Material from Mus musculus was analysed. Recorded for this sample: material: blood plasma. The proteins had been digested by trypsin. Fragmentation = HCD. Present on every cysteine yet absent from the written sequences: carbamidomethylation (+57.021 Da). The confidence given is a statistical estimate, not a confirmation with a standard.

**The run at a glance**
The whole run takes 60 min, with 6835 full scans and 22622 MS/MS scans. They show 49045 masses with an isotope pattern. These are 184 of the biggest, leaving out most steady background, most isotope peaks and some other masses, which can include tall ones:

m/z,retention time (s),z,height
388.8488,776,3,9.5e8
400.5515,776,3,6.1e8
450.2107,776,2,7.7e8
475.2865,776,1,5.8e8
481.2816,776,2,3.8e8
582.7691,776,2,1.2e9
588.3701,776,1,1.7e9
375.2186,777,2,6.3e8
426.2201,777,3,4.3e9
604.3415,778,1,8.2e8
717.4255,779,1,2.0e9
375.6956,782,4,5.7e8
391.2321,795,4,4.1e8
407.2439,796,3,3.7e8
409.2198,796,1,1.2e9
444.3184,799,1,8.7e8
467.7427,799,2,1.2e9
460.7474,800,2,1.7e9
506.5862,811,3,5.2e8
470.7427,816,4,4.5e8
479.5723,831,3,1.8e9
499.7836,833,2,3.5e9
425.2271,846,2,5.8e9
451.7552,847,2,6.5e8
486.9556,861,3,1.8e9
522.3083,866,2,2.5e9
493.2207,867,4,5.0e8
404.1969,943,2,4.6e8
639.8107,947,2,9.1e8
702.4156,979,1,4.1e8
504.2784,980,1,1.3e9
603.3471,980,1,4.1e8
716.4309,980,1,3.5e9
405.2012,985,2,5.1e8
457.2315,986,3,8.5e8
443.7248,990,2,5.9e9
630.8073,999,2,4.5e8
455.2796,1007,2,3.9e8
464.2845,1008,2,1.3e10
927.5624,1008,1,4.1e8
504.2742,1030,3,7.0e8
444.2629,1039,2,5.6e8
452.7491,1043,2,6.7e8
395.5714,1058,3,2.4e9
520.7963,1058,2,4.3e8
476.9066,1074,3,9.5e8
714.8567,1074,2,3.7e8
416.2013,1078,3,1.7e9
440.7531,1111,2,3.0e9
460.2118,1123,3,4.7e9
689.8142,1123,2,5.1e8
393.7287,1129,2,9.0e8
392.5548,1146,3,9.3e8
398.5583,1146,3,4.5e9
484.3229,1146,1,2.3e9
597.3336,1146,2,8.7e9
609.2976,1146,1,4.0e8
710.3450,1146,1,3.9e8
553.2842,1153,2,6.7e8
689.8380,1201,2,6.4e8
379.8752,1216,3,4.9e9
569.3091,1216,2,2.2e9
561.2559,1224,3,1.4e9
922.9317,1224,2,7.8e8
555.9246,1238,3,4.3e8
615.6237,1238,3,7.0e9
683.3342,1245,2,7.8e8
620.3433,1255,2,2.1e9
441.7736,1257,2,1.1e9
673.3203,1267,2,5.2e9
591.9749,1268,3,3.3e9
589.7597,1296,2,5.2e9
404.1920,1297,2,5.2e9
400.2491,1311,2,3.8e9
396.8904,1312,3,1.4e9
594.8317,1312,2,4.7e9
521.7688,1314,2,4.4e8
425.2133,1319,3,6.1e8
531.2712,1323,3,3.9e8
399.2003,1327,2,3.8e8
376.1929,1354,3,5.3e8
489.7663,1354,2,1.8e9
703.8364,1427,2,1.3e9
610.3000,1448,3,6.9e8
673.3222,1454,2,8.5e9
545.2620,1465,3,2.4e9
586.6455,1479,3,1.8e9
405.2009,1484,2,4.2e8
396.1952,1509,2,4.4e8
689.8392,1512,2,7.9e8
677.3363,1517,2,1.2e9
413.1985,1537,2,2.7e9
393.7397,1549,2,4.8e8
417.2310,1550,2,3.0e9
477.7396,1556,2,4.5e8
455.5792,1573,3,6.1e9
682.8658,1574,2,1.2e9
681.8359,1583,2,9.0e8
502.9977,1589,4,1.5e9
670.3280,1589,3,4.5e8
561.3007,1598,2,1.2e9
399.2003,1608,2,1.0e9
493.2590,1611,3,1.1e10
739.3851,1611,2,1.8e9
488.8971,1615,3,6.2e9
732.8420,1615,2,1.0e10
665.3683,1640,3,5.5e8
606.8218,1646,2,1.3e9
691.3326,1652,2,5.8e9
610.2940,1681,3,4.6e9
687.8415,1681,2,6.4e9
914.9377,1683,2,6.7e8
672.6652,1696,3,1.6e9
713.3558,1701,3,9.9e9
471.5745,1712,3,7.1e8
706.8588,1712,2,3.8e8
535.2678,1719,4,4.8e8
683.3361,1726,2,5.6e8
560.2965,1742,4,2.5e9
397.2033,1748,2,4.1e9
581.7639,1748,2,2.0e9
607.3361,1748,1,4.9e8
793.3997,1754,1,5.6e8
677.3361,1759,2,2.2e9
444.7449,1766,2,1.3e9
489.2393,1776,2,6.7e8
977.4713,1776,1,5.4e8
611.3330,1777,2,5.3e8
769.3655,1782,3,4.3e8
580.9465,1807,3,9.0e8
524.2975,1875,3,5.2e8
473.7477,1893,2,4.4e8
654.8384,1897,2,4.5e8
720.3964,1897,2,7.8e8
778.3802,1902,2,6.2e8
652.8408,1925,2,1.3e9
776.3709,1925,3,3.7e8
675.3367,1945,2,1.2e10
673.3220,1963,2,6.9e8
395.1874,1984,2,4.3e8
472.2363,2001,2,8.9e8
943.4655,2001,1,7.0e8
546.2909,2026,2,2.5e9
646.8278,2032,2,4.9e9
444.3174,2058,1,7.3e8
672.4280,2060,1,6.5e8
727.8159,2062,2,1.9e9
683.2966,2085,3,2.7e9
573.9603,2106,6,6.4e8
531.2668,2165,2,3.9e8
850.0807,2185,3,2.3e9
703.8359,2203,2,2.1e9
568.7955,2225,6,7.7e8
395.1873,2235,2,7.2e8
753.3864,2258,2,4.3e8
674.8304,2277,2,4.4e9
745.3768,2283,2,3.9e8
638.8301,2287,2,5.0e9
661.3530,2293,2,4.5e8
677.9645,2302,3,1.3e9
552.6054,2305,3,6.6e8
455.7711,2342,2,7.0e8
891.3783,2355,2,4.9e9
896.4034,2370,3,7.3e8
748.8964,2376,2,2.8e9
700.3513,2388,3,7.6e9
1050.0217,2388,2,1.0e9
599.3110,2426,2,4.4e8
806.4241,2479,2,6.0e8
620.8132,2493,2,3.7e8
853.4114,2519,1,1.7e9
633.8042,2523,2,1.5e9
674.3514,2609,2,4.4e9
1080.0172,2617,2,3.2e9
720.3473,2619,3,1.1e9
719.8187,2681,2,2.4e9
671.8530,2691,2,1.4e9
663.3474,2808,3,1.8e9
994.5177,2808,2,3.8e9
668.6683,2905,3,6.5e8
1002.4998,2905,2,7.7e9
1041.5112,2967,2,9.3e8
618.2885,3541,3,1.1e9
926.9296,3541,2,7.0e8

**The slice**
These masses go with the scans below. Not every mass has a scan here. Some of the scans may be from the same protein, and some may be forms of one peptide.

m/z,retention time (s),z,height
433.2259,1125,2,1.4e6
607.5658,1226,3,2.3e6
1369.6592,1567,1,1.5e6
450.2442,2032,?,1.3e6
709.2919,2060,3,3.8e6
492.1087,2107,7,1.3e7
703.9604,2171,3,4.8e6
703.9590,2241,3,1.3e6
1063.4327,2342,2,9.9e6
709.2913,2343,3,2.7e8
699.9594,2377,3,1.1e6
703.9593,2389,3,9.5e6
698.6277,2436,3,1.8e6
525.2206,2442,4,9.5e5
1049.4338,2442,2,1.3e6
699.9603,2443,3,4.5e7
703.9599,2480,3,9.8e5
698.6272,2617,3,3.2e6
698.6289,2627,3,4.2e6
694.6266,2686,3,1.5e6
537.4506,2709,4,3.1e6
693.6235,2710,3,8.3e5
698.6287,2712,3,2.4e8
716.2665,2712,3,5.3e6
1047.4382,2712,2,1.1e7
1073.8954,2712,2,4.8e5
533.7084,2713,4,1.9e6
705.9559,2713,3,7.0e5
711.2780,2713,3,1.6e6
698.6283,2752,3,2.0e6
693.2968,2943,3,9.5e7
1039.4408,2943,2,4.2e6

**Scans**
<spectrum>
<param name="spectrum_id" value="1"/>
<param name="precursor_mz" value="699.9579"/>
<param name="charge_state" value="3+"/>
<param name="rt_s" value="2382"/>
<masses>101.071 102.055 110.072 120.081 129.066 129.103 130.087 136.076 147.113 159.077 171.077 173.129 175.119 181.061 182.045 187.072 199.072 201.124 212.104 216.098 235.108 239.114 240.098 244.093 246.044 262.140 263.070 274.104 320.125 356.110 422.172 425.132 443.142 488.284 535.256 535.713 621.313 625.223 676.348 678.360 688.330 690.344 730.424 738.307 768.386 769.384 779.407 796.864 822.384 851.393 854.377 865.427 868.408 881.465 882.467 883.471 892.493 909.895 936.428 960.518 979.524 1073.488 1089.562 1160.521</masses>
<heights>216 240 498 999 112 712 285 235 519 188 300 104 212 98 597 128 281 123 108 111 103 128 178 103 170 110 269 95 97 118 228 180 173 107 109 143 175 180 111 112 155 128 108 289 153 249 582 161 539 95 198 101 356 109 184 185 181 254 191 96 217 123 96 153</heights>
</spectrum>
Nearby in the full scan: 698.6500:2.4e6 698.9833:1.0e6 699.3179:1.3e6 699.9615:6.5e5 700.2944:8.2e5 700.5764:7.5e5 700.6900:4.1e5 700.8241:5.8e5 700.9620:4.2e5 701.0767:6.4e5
Rank 1: DM(ox)QDGFDISHNPW(kyn)ICDK
Match confidence: high, 90%
Other contenders: none in contention
Peak assignments: 120.081 is imm(F) | 129.103 is y1-H2O | 822.384 is y6 | 147.113 is y1 | 110.072 is imm(H) | 130.087 is y1-NH3 | 199.072 is b2-CH4SO | 263.070 is b2 | 909.895 is y15-NH3^2 | 422.172 is y3 | 101.071 is imm(Q) | 854.377 is y14^2 | 936.428 is y7 | 796.864 is y13^2 | 1160.521 is y9 | 1073.488 is y8 | 262.140 is y2 | 535.256 is y4 | 320.125 is DGF internal

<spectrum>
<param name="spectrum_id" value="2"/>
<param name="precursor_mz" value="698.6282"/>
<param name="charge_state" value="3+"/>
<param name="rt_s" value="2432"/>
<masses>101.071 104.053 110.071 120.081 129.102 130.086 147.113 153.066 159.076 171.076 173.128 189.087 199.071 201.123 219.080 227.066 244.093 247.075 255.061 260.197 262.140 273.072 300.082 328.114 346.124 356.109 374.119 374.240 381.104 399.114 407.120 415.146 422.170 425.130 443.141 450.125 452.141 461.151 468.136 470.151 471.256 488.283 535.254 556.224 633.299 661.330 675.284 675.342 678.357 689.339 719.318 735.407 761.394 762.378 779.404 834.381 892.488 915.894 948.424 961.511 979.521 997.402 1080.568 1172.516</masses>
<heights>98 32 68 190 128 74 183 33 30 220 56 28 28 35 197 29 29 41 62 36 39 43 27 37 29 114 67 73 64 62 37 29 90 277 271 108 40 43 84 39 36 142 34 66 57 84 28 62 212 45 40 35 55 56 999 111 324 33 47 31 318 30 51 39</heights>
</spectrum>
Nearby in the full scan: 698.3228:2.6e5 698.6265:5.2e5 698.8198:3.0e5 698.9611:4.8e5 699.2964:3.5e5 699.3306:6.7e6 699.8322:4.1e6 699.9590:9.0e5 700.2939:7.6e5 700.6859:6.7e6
Against scan 1, the neutral mass is about 3.99 Da lighter. The peaks in common include that scan's y1, y2, y3 and y4.
Rank 1: DMQDGFDISHNPW(ox)ICDK
Match confidence: low, 60%
Other contenders: DMQDGFDISHNP(ox)WICDK, very low, 15%
Peak assignments under the best match: 219.080 is a2 | 120.081 is imm(F) | 147.113 is y1 | 129.102 is y1-H2O | 834.381 is y6 | 101.071 is imm(Q) | 422.170 is y3 | 130.086 is y1-NH3 | 110.071 is imm(H) | 948.424 is y7 | 247.075 is b2 | 719.318 is y5-H2O | 1172.516 is y9 | 262.140 is y2 | 535.254 is y4 | 915.894 is y15-NH3^2 | 104.053 is imm(M)

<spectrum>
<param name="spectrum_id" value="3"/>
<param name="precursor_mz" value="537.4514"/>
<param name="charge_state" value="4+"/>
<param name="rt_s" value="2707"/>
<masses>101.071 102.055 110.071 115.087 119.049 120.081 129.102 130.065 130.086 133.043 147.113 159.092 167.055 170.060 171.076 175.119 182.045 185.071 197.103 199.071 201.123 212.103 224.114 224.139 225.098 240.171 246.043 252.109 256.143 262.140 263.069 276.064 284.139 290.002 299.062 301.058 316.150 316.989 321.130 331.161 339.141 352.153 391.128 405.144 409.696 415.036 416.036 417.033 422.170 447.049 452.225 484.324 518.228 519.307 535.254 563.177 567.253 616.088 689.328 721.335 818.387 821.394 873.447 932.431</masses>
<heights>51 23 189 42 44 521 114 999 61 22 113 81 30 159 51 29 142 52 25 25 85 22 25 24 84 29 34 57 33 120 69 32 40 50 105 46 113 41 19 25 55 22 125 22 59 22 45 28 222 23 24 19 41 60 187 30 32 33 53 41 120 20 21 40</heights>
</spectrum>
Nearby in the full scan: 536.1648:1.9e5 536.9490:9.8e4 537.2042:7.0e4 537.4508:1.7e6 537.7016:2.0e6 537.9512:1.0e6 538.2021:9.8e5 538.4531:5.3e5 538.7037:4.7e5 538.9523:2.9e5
Compared with scan 1, this peptide measures about 48.92 Da heavier. The peaks in common include scan 1's b2, y1, y2, y3 and y4.
Rank 1: DM(ox)QDGFDISHNPWICDK, carrying an iron(III) ion in place of three protons (+52.911 Da) at an undetermined site
Match confidence: high, 90%
Other contenders: none in contention
Peak assignments: 120.081 is imm(F) | 422.170 is y3 | 110.071 is imm(H) | 535.254 is y4 | 391.128 is b3 | 818.387 is y6 | 262.140 is y2 | 129.102 is y1-H2O | 316.150 is DIS internal | 147.113 is y1 | 159.092 is imm(W) | 263.069 is b2 | 130.086 is y1-NH3 | 409.696 is y6^2 | 339.141 is SHN internal | 101.071 is imm(Q) | 721.335 is y5 | 518.228 is y4-NH3 | 932.431 is y7 | 616.088 is b5 | 199.071 is b2-CH4SO | 452.225 is ISHN internal | 133.043 is imm(C(cam)) | 405.144 is y3-NH3 | 321.130 is SHN-H2O internal

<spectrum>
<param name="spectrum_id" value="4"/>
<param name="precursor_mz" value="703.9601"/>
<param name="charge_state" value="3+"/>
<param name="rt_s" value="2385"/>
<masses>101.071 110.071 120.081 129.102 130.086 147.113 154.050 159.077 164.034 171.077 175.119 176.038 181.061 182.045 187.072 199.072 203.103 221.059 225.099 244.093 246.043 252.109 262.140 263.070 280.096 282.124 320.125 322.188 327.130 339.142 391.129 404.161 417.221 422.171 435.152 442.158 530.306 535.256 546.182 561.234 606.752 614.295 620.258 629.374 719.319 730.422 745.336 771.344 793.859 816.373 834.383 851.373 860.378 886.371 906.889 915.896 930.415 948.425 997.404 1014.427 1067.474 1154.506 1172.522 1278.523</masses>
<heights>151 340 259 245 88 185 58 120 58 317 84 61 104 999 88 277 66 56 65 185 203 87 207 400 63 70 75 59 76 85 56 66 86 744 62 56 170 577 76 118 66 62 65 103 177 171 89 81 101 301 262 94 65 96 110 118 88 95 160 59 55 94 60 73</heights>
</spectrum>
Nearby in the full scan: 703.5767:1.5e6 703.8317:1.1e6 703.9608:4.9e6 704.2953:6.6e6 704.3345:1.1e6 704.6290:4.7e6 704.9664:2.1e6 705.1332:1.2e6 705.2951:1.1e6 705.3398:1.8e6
Compared with scan 1, this peptide measures about 12.01 Da heavier. The peaks in common include scan 1's b2, y1, y2, y3 and y4. Shifted by that mass, divided by the ion's charge: that scan's y6 to 834.383, y7 to 948.425, y9 to 1172.522, y14^2 to 860.378.
Rank 1: DM(ox)QDGFDISHNPW(ox)ICDK
Match confidence: low, 60%
Other contenders: DM(ox)QDGFDISHNP(ox)WICDK, very low, 15%
Peak assignments under the best match: 422.171 is y3 | 535.256 is y4 | 263.070 is b2 | 110.071 is imm(H) | 816.373 is y6-H2O | 199.072 is b2-CH4SO | 834.383 is y6 | 120.081 is imm(F) | 129.102 is y1-H2O | 262.140 is y2 | 244.093 is QD internal | 147.113 is y1 | 719.319 is y5-H2O | 101.071 is imm(Q) | 915.896 is y15-NH3^2 | 793.859 is y13-H2O^2 | 948.425 is y7 | 851.373 is y14-H2O^2 | 1154.506 is y9-H2O | 930.415 is y7-H2O | 130.086 is y1-NH3 | 252.109 is HN internal | 339.142 is SHN internal | 327.130 is b3-CH4SO | 320.125 is DGF internal | 404.161 is y3-H2O | 225.099 is SH internal | 860.378 is y14^2 | 435.152 is DGFD internal | 1172.522 is y9 | 391.129 is b3 | 442.158 is b4-CH4SO | 1067.474 is y8-H2O

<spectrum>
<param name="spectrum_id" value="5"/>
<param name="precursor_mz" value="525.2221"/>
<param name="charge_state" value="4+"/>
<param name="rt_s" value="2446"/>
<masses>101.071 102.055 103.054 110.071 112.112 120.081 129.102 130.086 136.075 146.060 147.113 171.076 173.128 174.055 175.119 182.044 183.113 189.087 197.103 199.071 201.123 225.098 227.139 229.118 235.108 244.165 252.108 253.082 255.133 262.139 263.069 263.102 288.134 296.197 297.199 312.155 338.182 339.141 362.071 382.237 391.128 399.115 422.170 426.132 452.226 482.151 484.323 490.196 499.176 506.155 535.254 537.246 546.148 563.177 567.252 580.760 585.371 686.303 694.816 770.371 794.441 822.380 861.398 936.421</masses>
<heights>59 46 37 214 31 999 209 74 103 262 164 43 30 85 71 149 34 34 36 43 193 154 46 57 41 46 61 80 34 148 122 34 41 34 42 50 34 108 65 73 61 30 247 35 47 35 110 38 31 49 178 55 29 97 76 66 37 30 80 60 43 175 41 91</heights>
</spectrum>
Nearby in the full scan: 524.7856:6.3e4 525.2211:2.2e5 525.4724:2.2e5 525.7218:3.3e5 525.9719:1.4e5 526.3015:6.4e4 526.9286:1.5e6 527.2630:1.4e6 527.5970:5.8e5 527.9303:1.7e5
The same neutral mass as scan 1, at another charge. Shared peaks include that scan's b2, y1, y2, y3, y4, y6 and y7.
Rank 1: DM(ox)QDGFDISHNPW(kyn)ICDK
Match confidence: high, 90%
Other contenders: none in contention
Peak assignments: 120.081 is imm(F) | 422.170 is y3 | 110.071 is imm(H) | 129.102 is y1-H2O | 201.123 is IS internal | 535.254 is y4 | 822.380 is y6 | 147.113 is y1 | 225.098 is SH internal | 262.139 is y2 | 263.069 is b2 | 339.141 is SHN internal | 563.177 is b5 | 936.421 is y7 | 694.816 is y11^2 | 130.086 is y1-NH3 | 580.760 is y9^2 | 391.128 is b3 | 252.108 is HN internal | 101.071 is imm(Q) | 229.118 is DI internal | 537.246 is y8^2 | 506.155 is b4 | 452.226 is ISHN internal | 199.071 is b2-CH4SO | 288.134 is PW(kyn) internal | 235.108 is FD-CO internal | 197.103 is SH-CO internal | 263.102 is FD internal | 183.113 is IS-H2O internal | 338.182 is ISH internal | 499.176 is b5-CH4SO | 173.128 is IS-CO internal | 686.303 is y11-NH3^2 | 546.148 is b5-NH3

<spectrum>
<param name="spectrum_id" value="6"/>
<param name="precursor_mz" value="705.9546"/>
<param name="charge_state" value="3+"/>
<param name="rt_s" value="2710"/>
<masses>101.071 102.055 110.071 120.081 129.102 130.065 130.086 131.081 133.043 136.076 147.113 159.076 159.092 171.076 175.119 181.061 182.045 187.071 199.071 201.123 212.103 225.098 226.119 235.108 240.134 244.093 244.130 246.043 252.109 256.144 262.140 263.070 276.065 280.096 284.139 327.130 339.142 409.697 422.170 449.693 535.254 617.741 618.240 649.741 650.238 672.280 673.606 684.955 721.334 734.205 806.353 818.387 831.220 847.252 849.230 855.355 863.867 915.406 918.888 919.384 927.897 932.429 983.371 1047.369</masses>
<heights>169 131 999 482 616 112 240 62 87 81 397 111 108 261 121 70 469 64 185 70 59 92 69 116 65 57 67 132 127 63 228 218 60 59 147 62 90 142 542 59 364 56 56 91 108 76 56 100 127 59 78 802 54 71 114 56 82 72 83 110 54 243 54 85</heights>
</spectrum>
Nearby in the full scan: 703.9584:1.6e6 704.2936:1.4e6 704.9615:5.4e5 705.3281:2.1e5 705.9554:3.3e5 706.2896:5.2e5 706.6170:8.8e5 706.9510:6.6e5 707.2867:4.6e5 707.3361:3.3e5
Compared with scan 5, this peptide measures about 17.98 Da heavier. Shared peaks include that scan's b2, y1, y2, y3 and y4.
Rank 1: DM(ox)QDGFDISHNPWICDK + a sodium ion in place of a proton (+21.982 Da) (site open)
Match confidence: high, 90%
Other contenders: none in contention
Peak assignments: 110.071 is imm(H) | 818.387 is y6 | 129.102 is y1-H2O | 422.170 is y3 | 120.081 is imm(F) | 147.113 is y1 | 535.254 is y4 | 932.429 is y7 | 130.086 is y1-NH3 | 262.140 is y2 | 263.070 is b2 | 199.071 is b2-CH4SO | 101.071 is imm(Q) | 284.139 is PW internal | 409.697 is y6^2 | 252.109 is HN internal | 721.334 is y5 | 919.384 is y15-NH3^2+i | 159.092 is imm(W) | 650.238 is b11^2+i | 225.098 is SH internal | 649.741 is b11^2 | 339.142 is SHN internal | 133.043 is imm(C(cam)) | 1047.369 is b9 | 918.888 is y15-NH3^2 | 672.280 is PWICD internal | 915.406 is y7-NH3 | 847.252 is b7 | 201.123 is IS internal | 244.130 is y2-H2O | 256.144 is PW-CO internal | 327.130 is b3-CH4SO | 276.065 is CD internal | 212.103 is NP internal | 244.093 is QD internal | 983.371 is b9-CH4SO

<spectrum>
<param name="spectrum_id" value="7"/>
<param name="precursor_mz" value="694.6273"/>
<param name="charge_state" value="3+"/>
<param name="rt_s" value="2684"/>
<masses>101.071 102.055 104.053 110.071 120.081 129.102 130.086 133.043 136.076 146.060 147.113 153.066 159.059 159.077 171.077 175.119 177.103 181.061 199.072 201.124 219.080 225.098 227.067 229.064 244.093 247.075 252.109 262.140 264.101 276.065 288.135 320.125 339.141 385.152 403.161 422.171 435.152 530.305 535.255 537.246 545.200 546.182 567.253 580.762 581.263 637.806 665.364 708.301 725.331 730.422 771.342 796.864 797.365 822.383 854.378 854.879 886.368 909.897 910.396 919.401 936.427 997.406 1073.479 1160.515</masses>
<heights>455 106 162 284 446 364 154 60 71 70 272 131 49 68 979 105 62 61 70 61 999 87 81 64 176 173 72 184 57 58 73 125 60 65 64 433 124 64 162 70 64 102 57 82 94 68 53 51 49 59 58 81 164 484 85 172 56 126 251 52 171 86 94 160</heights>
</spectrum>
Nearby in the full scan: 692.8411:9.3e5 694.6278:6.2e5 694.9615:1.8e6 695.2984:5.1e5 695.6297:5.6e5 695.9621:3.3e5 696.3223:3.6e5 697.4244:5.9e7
Relative to scan 1, the neutral mass is about 15.99 Da lighter. Recurring here: scan 1's y3, y4, y6, y7, y8, y9, y13^2 and y14^2. Shifted by that mass: scan 1's b2 to 247.075.
Rank 1: DMQDGFDISHNPW(kyn)ICDK
Match confidence: high, 90%
Other contenders: none in contention
Peak assignments: 219.080 is a2 | 822.383 is y6 | 101.071 is imm(Q) | 120.081 is imm(F) | 422.171 is y3 | 129.102 is y1-H2O | 110.071 is imm(H) | 147.113 is y1 | 910.396 is y15-NH3^2+i | 262.140 is y2 | 244.093 is QD internal | 247.075 is b2 | 854.879 is y14^2+i | 936.427 is y7 | 535.255 is y4 | 104.053 is imm(M) | 1160.515 is y9 | 130.086 is y1-NH3 | 909.897 is y15-NH3^2 | 320.125 is DGF internal | 435.152 is DGFD internal | 581.263 is y9^2+i | 1073.479 is y8 | 225.098 is SH internal | 854.378 is y14^2 | 580.762 is y9^2 | 796.864 is y13^2 | 288.135 is PW(kyn) internal | 252.109 is HN internal | 537.246 is y8^2 | 229.064 is b2-H2O | 201.124 is IS internal | 133.043 is imm(C(cam)) | 339.141 is SHN internal | 276.065 is CD internal | 919.401 is y7-NH3 | 708.301 is y5-NH3 | 725.331 is y5

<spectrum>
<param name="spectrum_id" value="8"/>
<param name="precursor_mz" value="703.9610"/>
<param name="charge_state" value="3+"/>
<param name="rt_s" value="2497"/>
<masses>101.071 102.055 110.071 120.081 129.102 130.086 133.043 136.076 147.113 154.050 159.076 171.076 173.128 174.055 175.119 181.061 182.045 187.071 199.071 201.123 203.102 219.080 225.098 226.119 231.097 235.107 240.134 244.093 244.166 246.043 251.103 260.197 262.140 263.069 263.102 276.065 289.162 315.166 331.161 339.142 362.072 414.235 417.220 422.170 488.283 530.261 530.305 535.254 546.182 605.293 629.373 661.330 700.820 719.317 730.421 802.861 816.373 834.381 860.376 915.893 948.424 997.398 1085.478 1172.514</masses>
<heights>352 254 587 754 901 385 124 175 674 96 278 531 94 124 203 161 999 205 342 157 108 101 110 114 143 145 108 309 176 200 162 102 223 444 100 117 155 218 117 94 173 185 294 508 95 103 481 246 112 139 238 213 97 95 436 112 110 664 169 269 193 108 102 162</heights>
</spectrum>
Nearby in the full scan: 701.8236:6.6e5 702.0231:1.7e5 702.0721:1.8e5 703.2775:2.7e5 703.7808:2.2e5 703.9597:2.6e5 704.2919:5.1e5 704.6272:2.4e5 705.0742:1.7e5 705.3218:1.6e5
Against scan 6, this peptide measures about 5.98 Da lighter. Recurring here: scan 6's b2, y1, y2, y3 and y4.
Rank 1: DM(ox)QDGFDISHNPW(ox)ICDK
Match confidence: low, 60%
Other contenders: DM(ox)QDGFDISHNP(ox)WICDK, very low, 10%
Peak assignments under the best match: 129.102 is y1-H2O | 120.081 is imm(F) | 147.113 is y1 | 834.381 is y6 | 110.071 is imm(H) | 422.170 is y3 | 263.069 is b2 | 130.086 is y1-NH3 | 101.071 is imm(Q) | 199.071 is b2-CH4SO | 915.893 is y15-NH3^2 | 535.254 is y4 | 262.140 is y2 | 948.424 is y7 | 860.376 is y14^2 | 1172.514 is y9 | 133.043 is imm(C(cam)) | 802.861 is y13^2 | 816.373 is y6-H2O | 1085.478 is y8 | 700.820 is y11^2 | 719.317 is y5-H2O | 339.142 is SHN internal

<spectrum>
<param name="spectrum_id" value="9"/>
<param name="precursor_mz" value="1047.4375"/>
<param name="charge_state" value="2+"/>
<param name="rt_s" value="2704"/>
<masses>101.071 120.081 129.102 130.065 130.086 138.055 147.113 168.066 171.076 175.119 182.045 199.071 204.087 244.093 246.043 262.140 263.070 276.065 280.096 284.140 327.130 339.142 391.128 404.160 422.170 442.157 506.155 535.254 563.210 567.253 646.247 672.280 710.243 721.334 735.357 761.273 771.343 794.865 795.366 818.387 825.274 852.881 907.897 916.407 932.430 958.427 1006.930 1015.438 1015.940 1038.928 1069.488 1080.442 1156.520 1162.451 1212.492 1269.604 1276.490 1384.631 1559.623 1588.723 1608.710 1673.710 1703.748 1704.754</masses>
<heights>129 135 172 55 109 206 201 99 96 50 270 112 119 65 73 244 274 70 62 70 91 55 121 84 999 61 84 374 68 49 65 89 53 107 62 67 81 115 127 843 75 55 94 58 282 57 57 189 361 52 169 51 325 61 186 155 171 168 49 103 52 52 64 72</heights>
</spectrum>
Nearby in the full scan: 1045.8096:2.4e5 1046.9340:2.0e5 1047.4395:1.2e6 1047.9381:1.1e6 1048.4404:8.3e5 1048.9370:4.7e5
Relative to scan 1, this peptide measures about 3.99 Da lighter. The peaks in common include scan 1's b2, y1, y2, y3 and y4. Shifted by that mass, divided by the ion's charge: scan 1's y6 to 818.387, y7 to 932.430, y8 to 1069.488, y9 to 1156.520, y13^2 to 794.865.
Rank 1: DM(ox)QDGFDISHNPWICDK
Match confidence: very high, 99%
Other contenders: none in contention
Peak assignments: 422.170 is y3 | 818.387 is y6 | 535.254 is y4 | 1015.940 is p-CH4SO^2+i | 1156.520 is y9 | 932.430 is y7 | 263.070 is b2 | 262.140 is y2 | 147.113 is y1 | 1015.438 is p-CH4SO^2 | 1212.492 is b11-CH4SO | 129.102 is y1-H2O | 1276.490 is b11 | 1069.488 is y8 | 1384.631 is y11 | 1269.604 is y10 | 120.081 is imm(F) | 101.071 is imm(Q) | 795.366 is y13^2+i | 391.128 is b3 | 794.865 is y13^2 | 199.071 is b2-CH4SO | 130.086 is y1-NH3 | 721.334 is y5 | 1588.723 is y13 | 907.897 is y15-NH3^2 | 327.130 is b3-CH4SO | 672.280 is PWICD internal | 506.155 is b4 | 404.160 is y3-H2O | 825.274 is b7 | 1704.754 is y14+i | 284.140 is PW internal | 276.065 is CD internal | 761.273 is b7-CH4SO | 244.093 is QD internal | 646.247 is b6-CH4SO | 1703.748 is y14 | 1162.451 is b10 | 442.157 is b4-CH4SO | 916.407 is y15^2 | 339.142 is SHN internal | 710.243 is b6 | 1608.710 is b14-CH4SO | 1038.928 is p-NH3^2 | 1559.623 is b13

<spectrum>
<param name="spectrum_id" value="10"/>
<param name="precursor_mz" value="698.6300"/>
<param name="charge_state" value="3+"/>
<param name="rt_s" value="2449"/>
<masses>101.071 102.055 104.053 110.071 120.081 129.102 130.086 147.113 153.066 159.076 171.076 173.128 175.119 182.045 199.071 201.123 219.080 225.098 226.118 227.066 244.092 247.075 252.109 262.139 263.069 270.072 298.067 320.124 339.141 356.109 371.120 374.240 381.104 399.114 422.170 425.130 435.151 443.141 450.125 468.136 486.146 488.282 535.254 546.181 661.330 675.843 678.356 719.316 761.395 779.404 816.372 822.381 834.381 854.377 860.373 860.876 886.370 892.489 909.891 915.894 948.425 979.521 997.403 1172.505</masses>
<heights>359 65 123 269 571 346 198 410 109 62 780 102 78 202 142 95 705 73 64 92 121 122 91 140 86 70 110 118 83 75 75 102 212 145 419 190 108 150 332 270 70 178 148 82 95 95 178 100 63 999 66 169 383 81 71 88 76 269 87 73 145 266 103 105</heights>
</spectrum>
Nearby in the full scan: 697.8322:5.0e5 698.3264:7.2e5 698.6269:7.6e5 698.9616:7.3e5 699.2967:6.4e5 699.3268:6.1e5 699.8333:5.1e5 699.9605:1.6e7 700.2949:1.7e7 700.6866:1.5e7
Same neutral mass as scan 9, in a different charge state, but 4 min earlier. A modification may sit on another residue here, which would move the fragments between the two sites. Shared peaks include scan 9's y1, y2, y3 and y4.
Rank 1: DMQDGFDISHNPW(ox)ICDK
Match confidence: moderate, 65%
Other contenders: DMQDGFDISHNP(ox)WICDK, very low, 10%
Peak assignments under the best match: 219.080 is a2 | 120.081 is imm(F) | 422.170 is y3 | 147.113 is y1 | 834.381 is y6 | 101.071 is imm(Q) | 129.102 is y1-H2O | 110.071 is imm(H) | 130.086 is y1-NH3 | 535.254 is y4 | 948.425 is y7 | 262.139 is y2 | 104.053 is imm(M) | 247.075 is b2 | 320.124 is DGF internal | 435.151 is DGFD internal | 1172.505 is y9 | 719.316 is y5-H2O | 860.876 is y14^2+i | 339.141 is SHN internal | 915.894 is y15-NH3^2 | 860.373 is y14^2 | 816.372 is y6-H2O

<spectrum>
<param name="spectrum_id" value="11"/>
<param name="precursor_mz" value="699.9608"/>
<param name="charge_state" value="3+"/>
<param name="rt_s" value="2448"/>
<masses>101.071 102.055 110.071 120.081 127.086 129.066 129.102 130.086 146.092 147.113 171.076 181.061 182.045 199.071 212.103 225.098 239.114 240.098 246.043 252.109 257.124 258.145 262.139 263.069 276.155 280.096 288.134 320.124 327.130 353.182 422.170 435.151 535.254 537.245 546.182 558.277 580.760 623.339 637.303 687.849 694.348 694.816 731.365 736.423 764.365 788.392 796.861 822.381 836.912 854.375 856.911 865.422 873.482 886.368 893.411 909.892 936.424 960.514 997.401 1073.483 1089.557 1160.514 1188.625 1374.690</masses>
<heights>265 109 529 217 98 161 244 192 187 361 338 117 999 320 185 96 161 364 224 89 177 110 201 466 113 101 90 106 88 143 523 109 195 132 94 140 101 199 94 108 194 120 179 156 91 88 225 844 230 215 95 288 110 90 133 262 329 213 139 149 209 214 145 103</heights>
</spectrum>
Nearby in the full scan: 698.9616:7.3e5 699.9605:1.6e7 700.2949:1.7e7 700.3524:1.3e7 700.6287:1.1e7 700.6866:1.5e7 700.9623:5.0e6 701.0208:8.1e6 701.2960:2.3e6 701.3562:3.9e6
The same neutral mass as scan 5, at another charge and at about the same time. Shared peaks include scan 5's y2, y3, y4, y6, y7, y8^2, y9^2 and y11^2.
Rank 1: DM(ox)QDGFDISHNPW(kyn)ICDK
Match confidence: high, 90%
Other contenders: none in contention
Peak assignments: 822.381 is y6 | 110.071 is imm(H) | 422.170 is y3 | 263.069 is b2 | 147.113 is y1 | 936.424 is y7 | 199.071 is b2-CH4SO | 101.071 is imm(Q) | 909.892 is y15-NH3^2 | 129.102 is y1-H2O | 796.861 is y13^2 | 120.081 is imm(F) | 854.375 is y14^2 | 1160.514 is y9 | 262.139 is y2 | 535.254 is y4 | 130.086 is y1-NH3 | 212.103 is NP internal | 1073.483 is y8 | 537.245 is y8^2 | 694.816 is y11^2 | 435.151 is DGFD internal | 320.124 is DGF internal | 580.760 is y9^2 | 225.098 is SH internal | 637.303 is y10^2 | 288.134 is PW(kyn) internal | 252.109 is HN internal | 327.130 is b3-CH4SO

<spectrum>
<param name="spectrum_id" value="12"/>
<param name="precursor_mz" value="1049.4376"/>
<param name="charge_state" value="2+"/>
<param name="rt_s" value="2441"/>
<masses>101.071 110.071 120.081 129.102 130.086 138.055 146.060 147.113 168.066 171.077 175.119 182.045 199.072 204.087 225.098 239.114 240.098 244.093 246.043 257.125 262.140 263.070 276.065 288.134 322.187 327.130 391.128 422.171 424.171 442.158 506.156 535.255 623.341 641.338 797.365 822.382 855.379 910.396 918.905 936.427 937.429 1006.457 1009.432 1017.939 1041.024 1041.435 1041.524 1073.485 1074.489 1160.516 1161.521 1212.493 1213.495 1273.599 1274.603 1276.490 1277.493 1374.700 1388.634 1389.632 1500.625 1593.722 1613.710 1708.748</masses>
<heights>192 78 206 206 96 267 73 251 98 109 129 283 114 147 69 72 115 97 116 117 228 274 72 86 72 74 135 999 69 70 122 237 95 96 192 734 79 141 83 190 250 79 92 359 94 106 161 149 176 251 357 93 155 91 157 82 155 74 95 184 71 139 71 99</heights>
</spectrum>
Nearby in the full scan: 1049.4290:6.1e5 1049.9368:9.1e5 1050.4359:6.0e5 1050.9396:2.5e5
The same neutral mass as scan 11, in a different charge state and at about the same time. Shared peaks include scan 11's y1, y2, y3, y4, y6, y7, y8 and y9.
Rank 1: DM(ox)QDGFDISHNPW(kyn)ICDK
Match confidence: high, 90%
Other contenders: none in contention
Peak assignments: 422.171 is y3 | 822.382 is y6 | 1161.521 is y9+i | 263.070 is b2 | 147.113 is y1 | 1160.516 is y9 | 535.255 is y4 | 262.140 is y2 | 129.102 is y1-H2O | 120.081 is imm(F) | 101.071 is imm(Q) | 936.427 is y7 | 1074.489 is y8+i | 1073.485 is y8 | 391.128 is b3 | 506.156 is b4 | 199.072 is b2-CH4SO | 244.093 is QD internal | 130.086 is y1-NH3 | 1388.634 is y11 | 1212.493 is b11-CH4SO | 1273.599 is y10 | 288.134 is PW(kyn) internal | 1276.490 is b11 | 110.071 is imm(H) | 327.130 is b3-CH4SO | 276.065 is CD internal | 442.158 is b4-CH4SO | 225.098 is SH internal

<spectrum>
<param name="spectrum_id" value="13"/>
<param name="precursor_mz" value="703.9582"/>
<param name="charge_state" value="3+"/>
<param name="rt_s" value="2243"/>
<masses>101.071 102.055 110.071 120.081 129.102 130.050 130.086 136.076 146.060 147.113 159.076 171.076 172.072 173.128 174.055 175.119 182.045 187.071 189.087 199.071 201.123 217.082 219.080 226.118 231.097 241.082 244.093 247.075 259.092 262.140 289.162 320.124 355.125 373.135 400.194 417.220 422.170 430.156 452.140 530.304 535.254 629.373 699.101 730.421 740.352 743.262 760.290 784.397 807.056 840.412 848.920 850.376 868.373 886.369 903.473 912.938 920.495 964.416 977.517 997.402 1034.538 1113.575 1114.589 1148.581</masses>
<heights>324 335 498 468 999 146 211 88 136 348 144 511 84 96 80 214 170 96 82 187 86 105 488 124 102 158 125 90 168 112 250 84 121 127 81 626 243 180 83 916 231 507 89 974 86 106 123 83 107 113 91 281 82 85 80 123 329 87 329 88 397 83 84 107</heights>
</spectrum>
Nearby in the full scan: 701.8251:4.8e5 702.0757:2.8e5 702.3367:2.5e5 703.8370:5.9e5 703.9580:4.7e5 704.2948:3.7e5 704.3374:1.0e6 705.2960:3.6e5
Compared with scan 9, the neutral mass is about 15.99 Da heavier. Shared peaks include that scan's y1, y2, y3 and y4.
Rank 1: DMQDGFDISHNPW(diox)ICDK
Match confidence: moderate, 75%
Other contenders: none in contention
Peak assignments: 129.102 is y1-H2O | 110.071 is imm(H) | 219.080 is a2 | 120.081 is imm(F) | 147.113 is y1 | 101.071 is imm(Q) | 850.376 is y6 | 422.170 is y3 | 535.254 is y4 | 130.086 is y1-NH3 | 262.140 is y2 | 247.075 is b2 | 964.416 is y7 | 320.124 is DGF internal | 868.373 is y14^2

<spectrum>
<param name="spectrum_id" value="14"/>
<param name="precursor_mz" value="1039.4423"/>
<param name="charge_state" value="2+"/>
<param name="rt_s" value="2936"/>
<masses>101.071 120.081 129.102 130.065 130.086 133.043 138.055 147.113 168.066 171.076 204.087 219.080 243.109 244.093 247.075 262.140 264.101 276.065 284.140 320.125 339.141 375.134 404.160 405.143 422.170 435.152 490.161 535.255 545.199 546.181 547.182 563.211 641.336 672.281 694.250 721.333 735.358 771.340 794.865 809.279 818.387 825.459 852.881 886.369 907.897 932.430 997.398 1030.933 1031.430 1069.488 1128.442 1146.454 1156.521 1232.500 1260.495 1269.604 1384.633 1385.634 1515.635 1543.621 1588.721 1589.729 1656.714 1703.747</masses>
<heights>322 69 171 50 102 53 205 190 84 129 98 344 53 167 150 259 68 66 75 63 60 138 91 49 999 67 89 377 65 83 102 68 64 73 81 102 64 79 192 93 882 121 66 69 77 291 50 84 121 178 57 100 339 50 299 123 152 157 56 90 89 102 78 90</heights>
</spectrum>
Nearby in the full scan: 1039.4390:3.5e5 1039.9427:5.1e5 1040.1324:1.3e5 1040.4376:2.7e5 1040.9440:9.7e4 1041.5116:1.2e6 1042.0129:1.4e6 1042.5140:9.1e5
Relative to scan 7, the neutral mass is about 3.99 Da lighter. The peaks in common include that scan's b2, y1, y2, y3 and y4. Moved by the same mass: that scan's y5 to 721.333, y6 to 818.387, y7 to 932.430, y8 to 1069.488, y9 to 1156.521.
Rank 1: DMQDGFDISHNPWICDK
Match confidence: very high, 99%
Other contenders: none in contention
Peak assignments: 422.170 is y3 | 818.387 is y6 | 535.255 is y4 | 219.080 is a2 | 1156.521 is y9 | 101.071 is imm(Q) | 1260.495 is b11 | 932.430 is y7 | 262.140 is y2 | 794.865 is y13^2 | 147.113 is y1 | 1069.488 is y8 | 129.102 is y1-H2O | 244.093 is QD internal | 1385.634 is y11+i | 1384.633 is y11 | 247.075 is b2 | 375.134 is b3 | 1269.604 is y10 | 1031.430 is p-NH3^2+i | 130.086 is y1-NH3 | 1589.729 is y13+i | 721.333 is y5 | 547.182 is b5 | 1146.454 is b10 | 809.279 is b7 | 404.160 is y3-H2O | 1543.621 is b13 | 1703.747 is y14 | 1588.721 is y13 | 490.161 is b4 | 1030.933 is p-NH3^2 | 694.250 is b6 | 1656.714 is b14 | 907.897 is y15-NH3^2 | 284.140 is PW internal | 672.281 is PWICD internal | 120.081 is imm(F) | 435.152 is DGFD internal | 276.065 is CD internal | 320.125 is DGF internal | 339.141 is SHN internal | 1128.442 is b10-H2O | 1515.635 is a13 | 133.043 is imm(C(cam)) | 1232.500 is a11 | 405.143 is y3-NH3

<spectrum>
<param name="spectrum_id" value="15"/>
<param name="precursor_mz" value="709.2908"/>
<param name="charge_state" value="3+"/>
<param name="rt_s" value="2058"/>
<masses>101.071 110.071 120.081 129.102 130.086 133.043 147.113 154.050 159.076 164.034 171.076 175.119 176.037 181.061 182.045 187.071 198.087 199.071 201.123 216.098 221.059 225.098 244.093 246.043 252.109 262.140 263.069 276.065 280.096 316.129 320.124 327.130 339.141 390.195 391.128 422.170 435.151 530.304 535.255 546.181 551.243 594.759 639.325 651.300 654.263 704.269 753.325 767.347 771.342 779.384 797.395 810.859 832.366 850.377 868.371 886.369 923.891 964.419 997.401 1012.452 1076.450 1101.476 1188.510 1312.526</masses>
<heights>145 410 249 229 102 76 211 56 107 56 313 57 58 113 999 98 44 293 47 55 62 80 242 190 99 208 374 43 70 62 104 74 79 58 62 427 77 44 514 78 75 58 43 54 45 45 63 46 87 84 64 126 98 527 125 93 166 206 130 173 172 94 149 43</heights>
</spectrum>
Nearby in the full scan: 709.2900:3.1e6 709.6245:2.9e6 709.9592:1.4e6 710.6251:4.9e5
Relative to scan 9, this peptide measures about 31.99 Da heavier. Shared peaks include that scan's b2, b3, y1, y2, y3 and y4. Moved by the same mass: that scan's y5 to 753.325, y6 to 850.377, y7 to 964.419, y8 to 1101.476, y9 to 1188.510.
Rank 1: DM(ox)QDGFDISHNPW(diox)ICDK
Match confidence: high, 90%
Other contenders: none in contention
Peak assignments: 850.377 is y6 | 535.255 is y4 | 422.170 is y3 | 110.071 is imm(H) | 263.069 is b2 | 199.071 is b2-CH4SO | 120.081 is imm(F) | 244.093 is QD internal | 129.102 is y1-H2O | 147.113 is y1 | 262.140 is y2 | 964.419 is y7 | 923.891 is y15-NH3^2 | 1188.510 is y9 | 101.071 is imm(Q) | 997.401 is y16-NH3^2 | 810.859 is y13^2 | 868.371 is y14^2 | 320.124 is DGF internal | 130.086 is y1-NH3 | 252.109 is HN internal | 832.366 is y6-H2O | 1101.476 is y8 | 225.098 is SH internal | 339.141 is SHN internal | 435.151 is DGFD internal | 133.043 is imm(C(cam)) | 551.243 is y8^2 | 327.130 is b3-CH4SO | 753.325 is y5 | 316.129 is PW(diox) internal | 391.128 is b3 | 594.759 is y9^2 | 216.098 is QD-CO internal | 651.300 is y10^2 | 201.123 is IS internal | 704.269 is PW(diox)ICD internal | 276.065 is CD internal

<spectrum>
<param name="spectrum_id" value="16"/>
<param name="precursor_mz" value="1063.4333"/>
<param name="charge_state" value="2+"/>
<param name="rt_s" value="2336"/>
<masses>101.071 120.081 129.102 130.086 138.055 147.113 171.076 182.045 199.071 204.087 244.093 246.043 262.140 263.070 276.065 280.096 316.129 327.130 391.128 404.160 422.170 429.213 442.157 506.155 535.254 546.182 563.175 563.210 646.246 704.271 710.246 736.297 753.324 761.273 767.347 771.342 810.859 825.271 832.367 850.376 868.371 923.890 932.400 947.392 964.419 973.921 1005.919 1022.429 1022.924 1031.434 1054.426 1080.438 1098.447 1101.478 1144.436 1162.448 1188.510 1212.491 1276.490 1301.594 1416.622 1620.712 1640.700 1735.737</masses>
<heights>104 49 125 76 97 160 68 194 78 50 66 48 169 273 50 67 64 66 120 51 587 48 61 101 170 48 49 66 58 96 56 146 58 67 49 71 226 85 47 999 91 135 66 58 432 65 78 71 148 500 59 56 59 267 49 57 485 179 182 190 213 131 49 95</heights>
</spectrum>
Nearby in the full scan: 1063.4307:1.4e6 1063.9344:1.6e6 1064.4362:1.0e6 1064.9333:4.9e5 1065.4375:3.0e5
The same neutral mass as scan 15, at another charge, but 5 min later. Recurring here: scan 15's y4, y5, y6, y7, y8, y9, y13^2 and y14^2.
Rank 1: DM(ox)QDGFDISHNPW(diox)ICDK
Match confidence: high, 90%
Other contenders: none in contention
Peak assignments: 850.376 is y6 | 422.170 is y3 | 1031.434 is p-CH4SO^2 | 1188.510 is y9 | 964.419 is y7 | 263.070 is b2 | 1101.478 is y8 | 810.859 is y13^2 | 1416.622 is y11 | 1301.594 is y10 | 1276.490 is b11 | 1212.491 is b11-CH4SO | 535.254 is y4 | 262.140 is y2 | 147.113 is y1 | 736.297 is y5-NH3 | 923.890 is y15-NH3^2 | 1620.712 is y13 | 129.102 is y1-H2O | 391.128 is b3 | 101.071 is imm(Q) | 506.155 is b4 | 704.271 is PW(diox)ICD internal | 1735.737 is y14 | 868.371 is y14^2 | 825.271 is b7 | 1005.919 is y16^2 | 199.071 is b2-CH4SO | 130.086 is y1-NH3 | 761.273 is b7-CH4SO | 327.130 is b3-CH4SO | 244.093 is QD internal | 932.400 is y15^2 | 973.921 is y16-CH4SO^2 | 316.129 is PW(diox) internal | 442.157 is b4-CH4SO | 1054.426 is p-H2O^2 | 1098.447 is b10-CH4SO | 753.324 is y5 | 947.392 is y7-NH3 | 646.246 is b6-CH4SO | 1162.448 is b10 | 710.246 is b6 | 404.160 is y3-H2O | 276.065 is CD internal | 1144.436 is b10-H2O | 1640.700 is b14-CH4SO | 563.175 is b5 | 120.081 is imm(F) | 429.213 is PW(diox)I internal | 832.367 is y6-H2O

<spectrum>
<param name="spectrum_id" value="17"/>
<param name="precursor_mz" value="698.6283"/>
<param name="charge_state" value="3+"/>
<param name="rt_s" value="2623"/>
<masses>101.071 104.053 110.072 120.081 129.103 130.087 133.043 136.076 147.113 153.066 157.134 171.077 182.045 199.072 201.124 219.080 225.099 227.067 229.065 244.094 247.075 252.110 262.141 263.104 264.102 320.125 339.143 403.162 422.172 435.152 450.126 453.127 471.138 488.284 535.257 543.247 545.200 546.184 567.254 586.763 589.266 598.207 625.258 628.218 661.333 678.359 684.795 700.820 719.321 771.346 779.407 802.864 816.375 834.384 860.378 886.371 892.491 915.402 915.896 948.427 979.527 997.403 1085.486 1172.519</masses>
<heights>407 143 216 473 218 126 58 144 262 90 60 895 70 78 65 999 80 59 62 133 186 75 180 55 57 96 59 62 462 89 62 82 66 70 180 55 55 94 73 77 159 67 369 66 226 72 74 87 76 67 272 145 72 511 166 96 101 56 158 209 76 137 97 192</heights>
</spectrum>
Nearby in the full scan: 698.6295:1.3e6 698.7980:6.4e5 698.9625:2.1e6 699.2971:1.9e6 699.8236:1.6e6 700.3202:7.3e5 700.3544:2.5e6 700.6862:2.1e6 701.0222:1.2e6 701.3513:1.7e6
The same neutral mass as scan 9, in a different charge state. A modification may sit on another residue here, which would move the fragments between the two sites. Recurring here: that scan's y1, y2, y3 and y4.
Rank 1: DMQDGFDISHNPW(ox)ICDK
Match confidence: moderate, 65%
Other contenders: DMQDGFDISHNP(ox)WICDK, very low, 10%
Peak assignments under the best match: 219.080 is a2 | 834.384 is y6 | 120.081 is imm(F) | 422.172 is y3 | 101.071 is imm(Q) | 147.113 is y1 | 129.103 is y1-H2O | 110.072 is imm(H) | 948.427 is y7 | 1172.519 is y9 | 247.075 is b2 | 262.141 is y2 | 535.257 is y4 | 860.378 is y14^2 | 915.896 is y15-NH3^2 | 802.864 is y13^2 | 104.053 is imm(M) | 244.094 is QD internal | 130.087 is y1-NH3 | 1085.486 is y8 | 320.125 is DGF internal | 435.152 is DGFD internal | 700.820 is y11^2 | 225.099 is SH internal | 586.763 is y9^2 | 719.321 is y5-H2O | 252.110 is HN internal | 816.375 is y6-H2O | 201.124 is IS internal | 229.065 is b2-H2O | 339.143 is SHN internal | 133.043 is imm(C(cam)) | 915.402 is y15-H2O^2 | 263.104 is FD internal | 543.247 is y8^2

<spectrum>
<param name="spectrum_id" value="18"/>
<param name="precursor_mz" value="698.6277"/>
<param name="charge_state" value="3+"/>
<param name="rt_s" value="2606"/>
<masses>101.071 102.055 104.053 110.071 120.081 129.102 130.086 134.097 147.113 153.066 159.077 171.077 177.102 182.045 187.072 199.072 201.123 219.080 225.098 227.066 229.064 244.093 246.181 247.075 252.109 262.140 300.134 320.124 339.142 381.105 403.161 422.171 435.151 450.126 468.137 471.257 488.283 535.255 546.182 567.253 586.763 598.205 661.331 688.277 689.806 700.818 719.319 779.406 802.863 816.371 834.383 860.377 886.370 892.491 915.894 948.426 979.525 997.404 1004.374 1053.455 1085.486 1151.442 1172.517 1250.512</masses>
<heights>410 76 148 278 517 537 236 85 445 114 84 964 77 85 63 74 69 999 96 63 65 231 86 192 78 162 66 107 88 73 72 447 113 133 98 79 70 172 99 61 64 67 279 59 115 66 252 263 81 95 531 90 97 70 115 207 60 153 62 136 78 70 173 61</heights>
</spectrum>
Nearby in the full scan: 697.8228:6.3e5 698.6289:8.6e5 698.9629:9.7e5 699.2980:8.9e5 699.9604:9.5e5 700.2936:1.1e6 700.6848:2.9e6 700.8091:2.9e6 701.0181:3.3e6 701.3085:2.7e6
Same neutral mass as scan 9, in a different charge state, but 2 min earlier. A modification may sit on another residue here, which would move the fragments between the two sites. Shared peaks include that scan's y1, y2, y3 and y4.
Rank 1: DMQDGFDISHNPW(ox)ICDK
Match confidence: low, 60%
Other contenders: DMQDGFDISHNP(ox)WICDK, very low, 10%
Peak assignments under the best match: 219.080 is a2 | 129.102 is y1-H2O | 834.383 is y6 | 120.081 is imm(F) | 422.171 is y3 | 147.113 is y1 | 101.071 is imm(Q) | 110.071 is imm(H) | 719.319 is y5-H2O | 130.086 is y1-NH3 | 244.093 is QD internal | 948.426 is y7 | 247.075 is b2 | 1172.517 is y9 | 535.255 is y4 | 262.140 is y2 | 104.053 is imm(M) | 915.894 is y15-NH3^2 | 435.151 is DGFD internal | 320.124 is DGF internal | 225.098 is SH internal | 816.371 is y6-H2O | 860.377 is y14^2 | 339.142 is SHN internal | 802.863 is y13^2 | 252.109 is HN internal | 1085.486 is y8 | 201.123 is IS internal | 300.134 is PW(ox) internal | 700.818 is y11^2 | 229.064 is b2-H2O | 586.763 is y9^2 | 688.277 is PW(ox)ICD internal

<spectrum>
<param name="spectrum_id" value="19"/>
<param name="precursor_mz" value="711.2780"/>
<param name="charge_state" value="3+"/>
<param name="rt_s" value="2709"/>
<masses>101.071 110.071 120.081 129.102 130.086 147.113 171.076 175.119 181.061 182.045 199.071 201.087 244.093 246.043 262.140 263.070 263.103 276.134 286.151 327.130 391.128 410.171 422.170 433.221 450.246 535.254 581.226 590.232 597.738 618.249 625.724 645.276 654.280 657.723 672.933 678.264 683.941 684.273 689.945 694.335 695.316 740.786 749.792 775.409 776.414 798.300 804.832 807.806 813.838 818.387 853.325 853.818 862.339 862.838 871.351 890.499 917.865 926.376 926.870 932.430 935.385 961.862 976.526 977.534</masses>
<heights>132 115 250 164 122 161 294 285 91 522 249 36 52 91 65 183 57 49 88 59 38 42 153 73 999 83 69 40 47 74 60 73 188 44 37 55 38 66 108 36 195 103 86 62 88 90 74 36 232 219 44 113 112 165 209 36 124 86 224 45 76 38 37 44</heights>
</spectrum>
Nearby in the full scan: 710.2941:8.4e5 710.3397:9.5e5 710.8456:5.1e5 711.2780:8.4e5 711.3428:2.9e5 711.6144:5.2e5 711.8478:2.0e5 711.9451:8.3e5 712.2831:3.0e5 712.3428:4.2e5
Rank 1: unknown

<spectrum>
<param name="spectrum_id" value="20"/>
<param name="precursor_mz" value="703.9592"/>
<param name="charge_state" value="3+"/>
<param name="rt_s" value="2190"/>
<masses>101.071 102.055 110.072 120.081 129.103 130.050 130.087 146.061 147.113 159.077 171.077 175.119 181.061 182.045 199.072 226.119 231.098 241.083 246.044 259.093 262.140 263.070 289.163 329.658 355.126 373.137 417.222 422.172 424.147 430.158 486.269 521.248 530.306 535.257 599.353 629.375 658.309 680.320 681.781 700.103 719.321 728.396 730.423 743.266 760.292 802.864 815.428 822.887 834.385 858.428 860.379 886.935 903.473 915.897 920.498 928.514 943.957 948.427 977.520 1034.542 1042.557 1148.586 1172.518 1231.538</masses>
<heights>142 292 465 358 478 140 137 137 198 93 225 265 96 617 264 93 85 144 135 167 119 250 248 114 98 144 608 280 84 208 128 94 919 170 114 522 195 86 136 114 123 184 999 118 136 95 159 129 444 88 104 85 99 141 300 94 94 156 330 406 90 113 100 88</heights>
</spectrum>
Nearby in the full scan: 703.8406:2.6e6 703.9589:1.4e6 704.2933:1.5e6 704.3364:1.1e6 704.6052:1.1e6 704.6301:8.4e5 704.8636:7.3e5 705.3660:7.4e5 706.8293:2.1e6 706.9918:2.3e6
Against scan 9, this peptide measures about 16.00 Da heavier. The peaks in common include that scan's b2, y1, y2, y3 and y4. Shifted by that mass, divided by the ion's charge: scan 9's y6 to 834.385, y7 to 948.427, y9 to 1172.518, y13^2 to 802.864.
Rank 1: DM(ox)QDGFDISHNPW(ox)ICDK
Match confidence: low, 60%
Other contenders: DM(ox)QDGFDISHNP(ox)WICDK, very low, 15%
Peak assignments under the best match: 129.103 is y1-H2O | 110.072 is imm(H) | 834.385 is y6 | 120.081 is imm(F) | 422.172 is y3 | 199.072 is b2-CH4SO | 263.070 is b2 | 147.113 is y1 | 535.257 is y4 | 948.427 is y7 | 101.071 is imm(Q) | 915.897 is y15-NH3^2 | 130.087 is y1-NH3 | 719.321 is y5-H2O | 262.140 is y2 | 860.379 is y14^2 | 1172.518 is y9 | 802.864 is y13^2

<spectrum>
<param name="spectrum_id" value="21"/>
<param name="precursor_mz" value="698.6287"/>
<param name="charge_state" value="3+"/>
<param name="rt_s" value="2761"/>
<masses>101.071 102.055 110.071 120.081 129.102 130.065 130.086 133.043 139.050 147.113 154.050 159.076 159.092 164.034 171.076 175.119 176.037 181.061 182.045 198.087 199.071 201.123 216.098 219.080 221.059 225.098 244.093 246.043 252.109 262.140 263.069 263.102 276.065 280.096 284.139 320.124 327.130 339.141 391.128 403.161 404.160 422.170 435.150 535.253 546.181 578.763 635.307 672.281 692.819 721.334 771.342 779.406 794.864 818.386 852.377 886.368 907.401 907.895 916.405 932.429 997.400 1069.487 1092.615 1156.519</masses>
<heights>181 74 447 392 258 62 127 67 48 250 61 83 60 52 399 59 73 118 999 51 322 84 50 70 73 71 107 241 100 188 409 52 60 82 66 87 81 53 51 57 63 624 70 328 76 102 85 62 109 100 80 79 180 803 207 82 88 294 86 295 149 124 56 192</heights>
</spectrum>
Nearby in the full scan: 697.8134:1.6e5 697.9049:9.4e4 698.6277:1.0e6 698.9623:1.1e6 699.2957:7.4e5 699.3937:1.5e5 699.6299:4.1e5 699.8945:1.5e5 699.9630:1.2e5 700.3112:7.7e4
Same neutral mass as scan 9, at another charge. Shared peaks include that scan's y4, y5, y6, y7, y8, y9, y13^2 and y15^2.
Rank 1: DM(ox)QDGFDISHNPWICDK
Match confidence: very high, 99%
Other contenders: none in contention
Peak assignments: 818.386 is y6 | 422.170 is y3 | 110.071 is imm(H) | 263.069 is b2 | 120.081 is imm(F) | 535.253 is y4 | 199.071 is b2-CH4SO | 932.429 is y7 | 907.895 is y15-NH3^2 | 129.102 is y1-H2O | 147.113 is y1 | 852.377 is y14^2 | 1156.519 is y9 | 262.140 is y2 | 101.071 is imm(Q) | 794.864 is y13^2 | 130.086 is y1-NH3 | 1069.487 is y8 | 692.819 is y11^2 | 244.093 is QD internal | 578.763 is y9^2 | 252.109 is HN internal | 721.334 is y5 | 907.401 is y15-H2O^2 | 320.124 is DGF internal | 916.405 is y15^2 | 635.307 is y10^2 | 201.123 is IS internal | 327.130 is b3-CH4SO | 225.098 is SH internal | 435.150 is DGFD internal | 133.043 is imm(C(cam)) | 284.139 is PW internal | 404.160 is y3-H2O | 672.281 is PWICD internal | 276.065 is CD internal | 159.092 is imm(W) | 339.141 is SHN internal | 263.102 is FD internal | 391.128 is b3 | 216.098 is QD-CO internal

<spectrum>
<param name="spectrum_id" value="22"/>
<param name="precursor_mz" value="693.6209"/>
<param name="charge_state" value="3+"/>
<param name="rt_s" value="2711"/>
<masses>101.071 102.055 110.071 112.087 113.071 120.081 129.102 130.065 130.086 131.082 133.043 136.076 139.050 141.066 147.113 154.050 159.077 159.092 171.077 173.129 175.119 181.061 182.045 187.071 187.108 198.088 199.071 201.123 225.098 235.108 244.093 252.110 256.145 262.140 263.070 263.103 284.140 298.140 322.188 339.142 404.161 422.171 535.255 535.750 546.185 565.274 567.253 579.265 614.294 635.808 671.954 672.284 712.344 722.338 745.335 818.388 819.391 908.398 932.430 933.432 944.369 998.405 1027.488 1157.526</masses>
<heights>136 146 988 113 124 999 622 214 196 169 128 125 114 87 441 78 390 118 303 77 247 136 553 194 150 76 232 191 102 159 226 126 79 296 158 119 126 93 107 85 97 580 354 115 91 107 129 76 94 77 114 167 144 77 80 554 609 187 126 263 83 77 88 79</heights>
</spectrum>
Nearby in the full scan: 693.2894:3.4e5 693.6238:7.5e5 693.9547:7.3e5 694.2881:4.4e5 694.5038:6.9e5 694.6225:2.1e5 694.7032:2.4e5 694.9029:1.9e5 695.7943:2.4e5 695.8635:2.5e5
Rank 1: DMQDGFDISHN(deam)PWICDK
Match confidence: low, 45%
Other contenders: none in contention
Peak assignments: 120.081 is imm(F) | 110.071 is imm(H) | 129.102 is y1-H2O | 422.171 is y3 | 818.388 is y6 | 147.113 is y1 | 535.255 is y4 | 262.140 is y2 | 130.086 is y1-NH3 | 908.398 is y15-NH3^2 | 672.284 is PWICD internal | 101.071 is imm(Q) | 133.043 is imm(C(cam)) | 159.092 is imm(W) | 404.161 is y3-H2O | 635.808 is y10^2 | 579.265 is y9^2

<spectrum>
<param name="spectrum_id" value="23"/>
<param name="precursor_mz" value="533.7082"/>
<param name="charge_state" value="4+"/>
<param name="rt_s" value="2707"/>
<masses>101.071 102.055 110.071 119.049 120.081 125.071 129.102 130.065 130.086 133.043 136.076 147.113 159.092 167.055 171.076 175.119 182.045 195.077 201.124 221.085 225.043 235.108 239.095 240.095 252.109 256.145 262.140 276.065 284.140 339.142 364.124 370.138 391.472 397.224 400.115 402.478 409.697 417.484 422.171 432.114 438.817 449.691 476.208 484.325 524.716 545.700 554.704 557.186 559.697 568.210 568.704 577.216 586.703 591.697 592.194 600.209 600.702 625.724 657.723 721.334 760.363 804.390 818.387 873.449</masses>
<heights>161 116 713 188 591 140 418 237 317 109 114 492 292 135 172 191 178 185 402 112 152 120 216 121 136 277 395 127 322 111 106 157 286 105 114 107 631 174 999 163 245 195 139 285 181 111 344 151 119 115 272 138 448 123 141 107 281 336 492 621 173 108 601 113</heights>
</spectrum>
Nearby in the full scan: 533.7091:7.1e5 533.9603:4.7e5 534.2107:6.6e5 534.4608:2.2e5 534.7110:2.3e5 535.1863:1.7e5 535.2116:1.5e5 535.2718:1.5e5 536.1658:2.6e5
Rank 1: DM(ox)QDGFDISHNPWICDK plus a calcium ion in place of two protons (+37.947 Da), site not determined
Match confidence: very low, 35%
Other contenders: none in contention
Peak assignments: 422.171 is y3 | 110.071 is imm(H) | 409.697 is y6^2 | 721.334 is y5 | 818.387 is y6 | 120.081 is imm(F) | 147.113 is y1 | 657.723 is b11^2 | 129.102 is y1-H2O | 201.124 is IS internal | 262.140 is y2 | 284.140 is PW internal | 130.086 is y1-NH3 | 159.092 is imm(W) | 600.702 is b10^2 | 256.145 is PW-CO internal | 101.071 is imm(Q) | 592.194 is b10-NH3^2 | 252.109 is HN internal | 276.065 is CD internal | 591.697 is b10-H2O^2 | 339.142 is SHN internal | 133.043 is imm(C(cam)) | 397.224 is PWI internal

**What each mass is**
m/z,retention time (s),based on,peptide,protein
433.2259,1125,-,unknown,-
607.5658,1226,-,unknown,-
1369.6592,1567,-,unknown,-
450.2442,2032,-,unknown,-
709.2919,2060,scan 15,DM(ox)QDGFDISHNPW(diox)ICDK,Lrg1
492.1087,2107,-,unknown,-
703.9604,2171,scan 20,DM(ox)QDGFDISHNPW(ox)ICDK (uncertain),"Lrg1, if the peptide is right"
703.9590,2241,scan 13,DMQDGFDISHNPW(diox)ICDK (uncertain),"Lrg1, if the peptide is right"
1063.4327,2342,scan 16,DM(ox)QDGFDISHNPW(diox)ICDK,Lrg1
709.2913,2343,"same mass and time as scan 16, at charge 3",DM(ox)QDGFDISHNPW(diox)ICDK,Lrg1
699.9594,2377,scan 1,DM(ox)QDGFDISHNPW(kyn)ICDK,Lrg1
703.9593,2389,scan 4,DM(ox)QDGFDISHNPW(ox)ICDK (uncertain),"Lrg1, if the peptide is right"
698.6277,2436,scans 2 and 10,DMQDGFDISHNPW(ox)ICDK (uncertain),"Lrg1, if the peptide is right"
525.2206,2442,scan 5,DM(ox)QDGFDISHNPW(kyn)ICDK,Lrg1
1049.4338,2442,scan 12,DM(ox)QDGFDISHNPW(kyn)ICDK,Lrg1
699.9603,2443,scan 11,DM(ox)QDGFDISHNPW(kyn)ICDK,Lrg1
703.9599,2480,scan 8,DM(ox)QDGFDISHNPW(ox)ICDK (uncertain),"Lrg1, if the peptide is right"
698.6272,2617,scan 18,DMQDGFDISHNPW(ox)ICDK (uncertain),"Lrg1, if the peptide is right"
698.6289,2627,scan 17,DMQDGFDISHNPW(ox)ICDK (uncertain),"Lrg1, if the peptide is right"
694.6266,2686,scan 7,DMQDGFDISHNPW(kyn)ICDK,Lrg1
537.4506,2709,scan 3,DM(ox)QDGFDISHNPWICDK + an iron(III) ion in place of three protons (+52.911 Da) (site open),Lrg1
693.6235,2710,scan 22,DMQDGFDISHN(deam)PWICDK (only a guess),"Lrg1, if the peptide is right"
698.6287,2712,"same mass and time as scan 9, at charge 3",DM(ox)QDGFDISHNPWICDK,Lrg1
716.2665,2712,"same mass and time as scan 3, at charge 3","DM(ox)QDGFDISHNPWICDK plus an iron(III) ion in place of three protons (+52.911 Da), site not determined",Lrg1
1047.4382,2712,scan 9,DM(ox)QDGFDISHNPWICDK,Lrg1
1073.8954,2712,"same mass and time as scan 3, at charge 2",DM(ox)QDGFDISHNPWICDK with an iron(III) ion in place of three protons (+52.911 Da); the site is not settled,Lrg1
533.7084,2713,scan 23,"DM(ox)QDGFDISHNPWICDK, carrying a calcium ion in place of two protons (+37.947 Da) at an undetermined site (only a guess)","Lrg1, if the peptide is right"
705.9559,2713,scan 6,DM(ox)QDGFDISHNPWICDK with a sodium ion in place of a proton (+21.982 Da); the site is not settled,Lrg1
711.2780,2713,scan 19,unknown,-
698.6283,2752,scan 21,DM(ox)QDGFDISHNPWICDK,Lrg1
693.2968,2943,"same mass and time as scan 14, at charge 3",DMQDGFDISHNPWICDK,Lrg1
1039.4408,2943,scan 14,DMQDGFDISHNPWICDK,Lrg1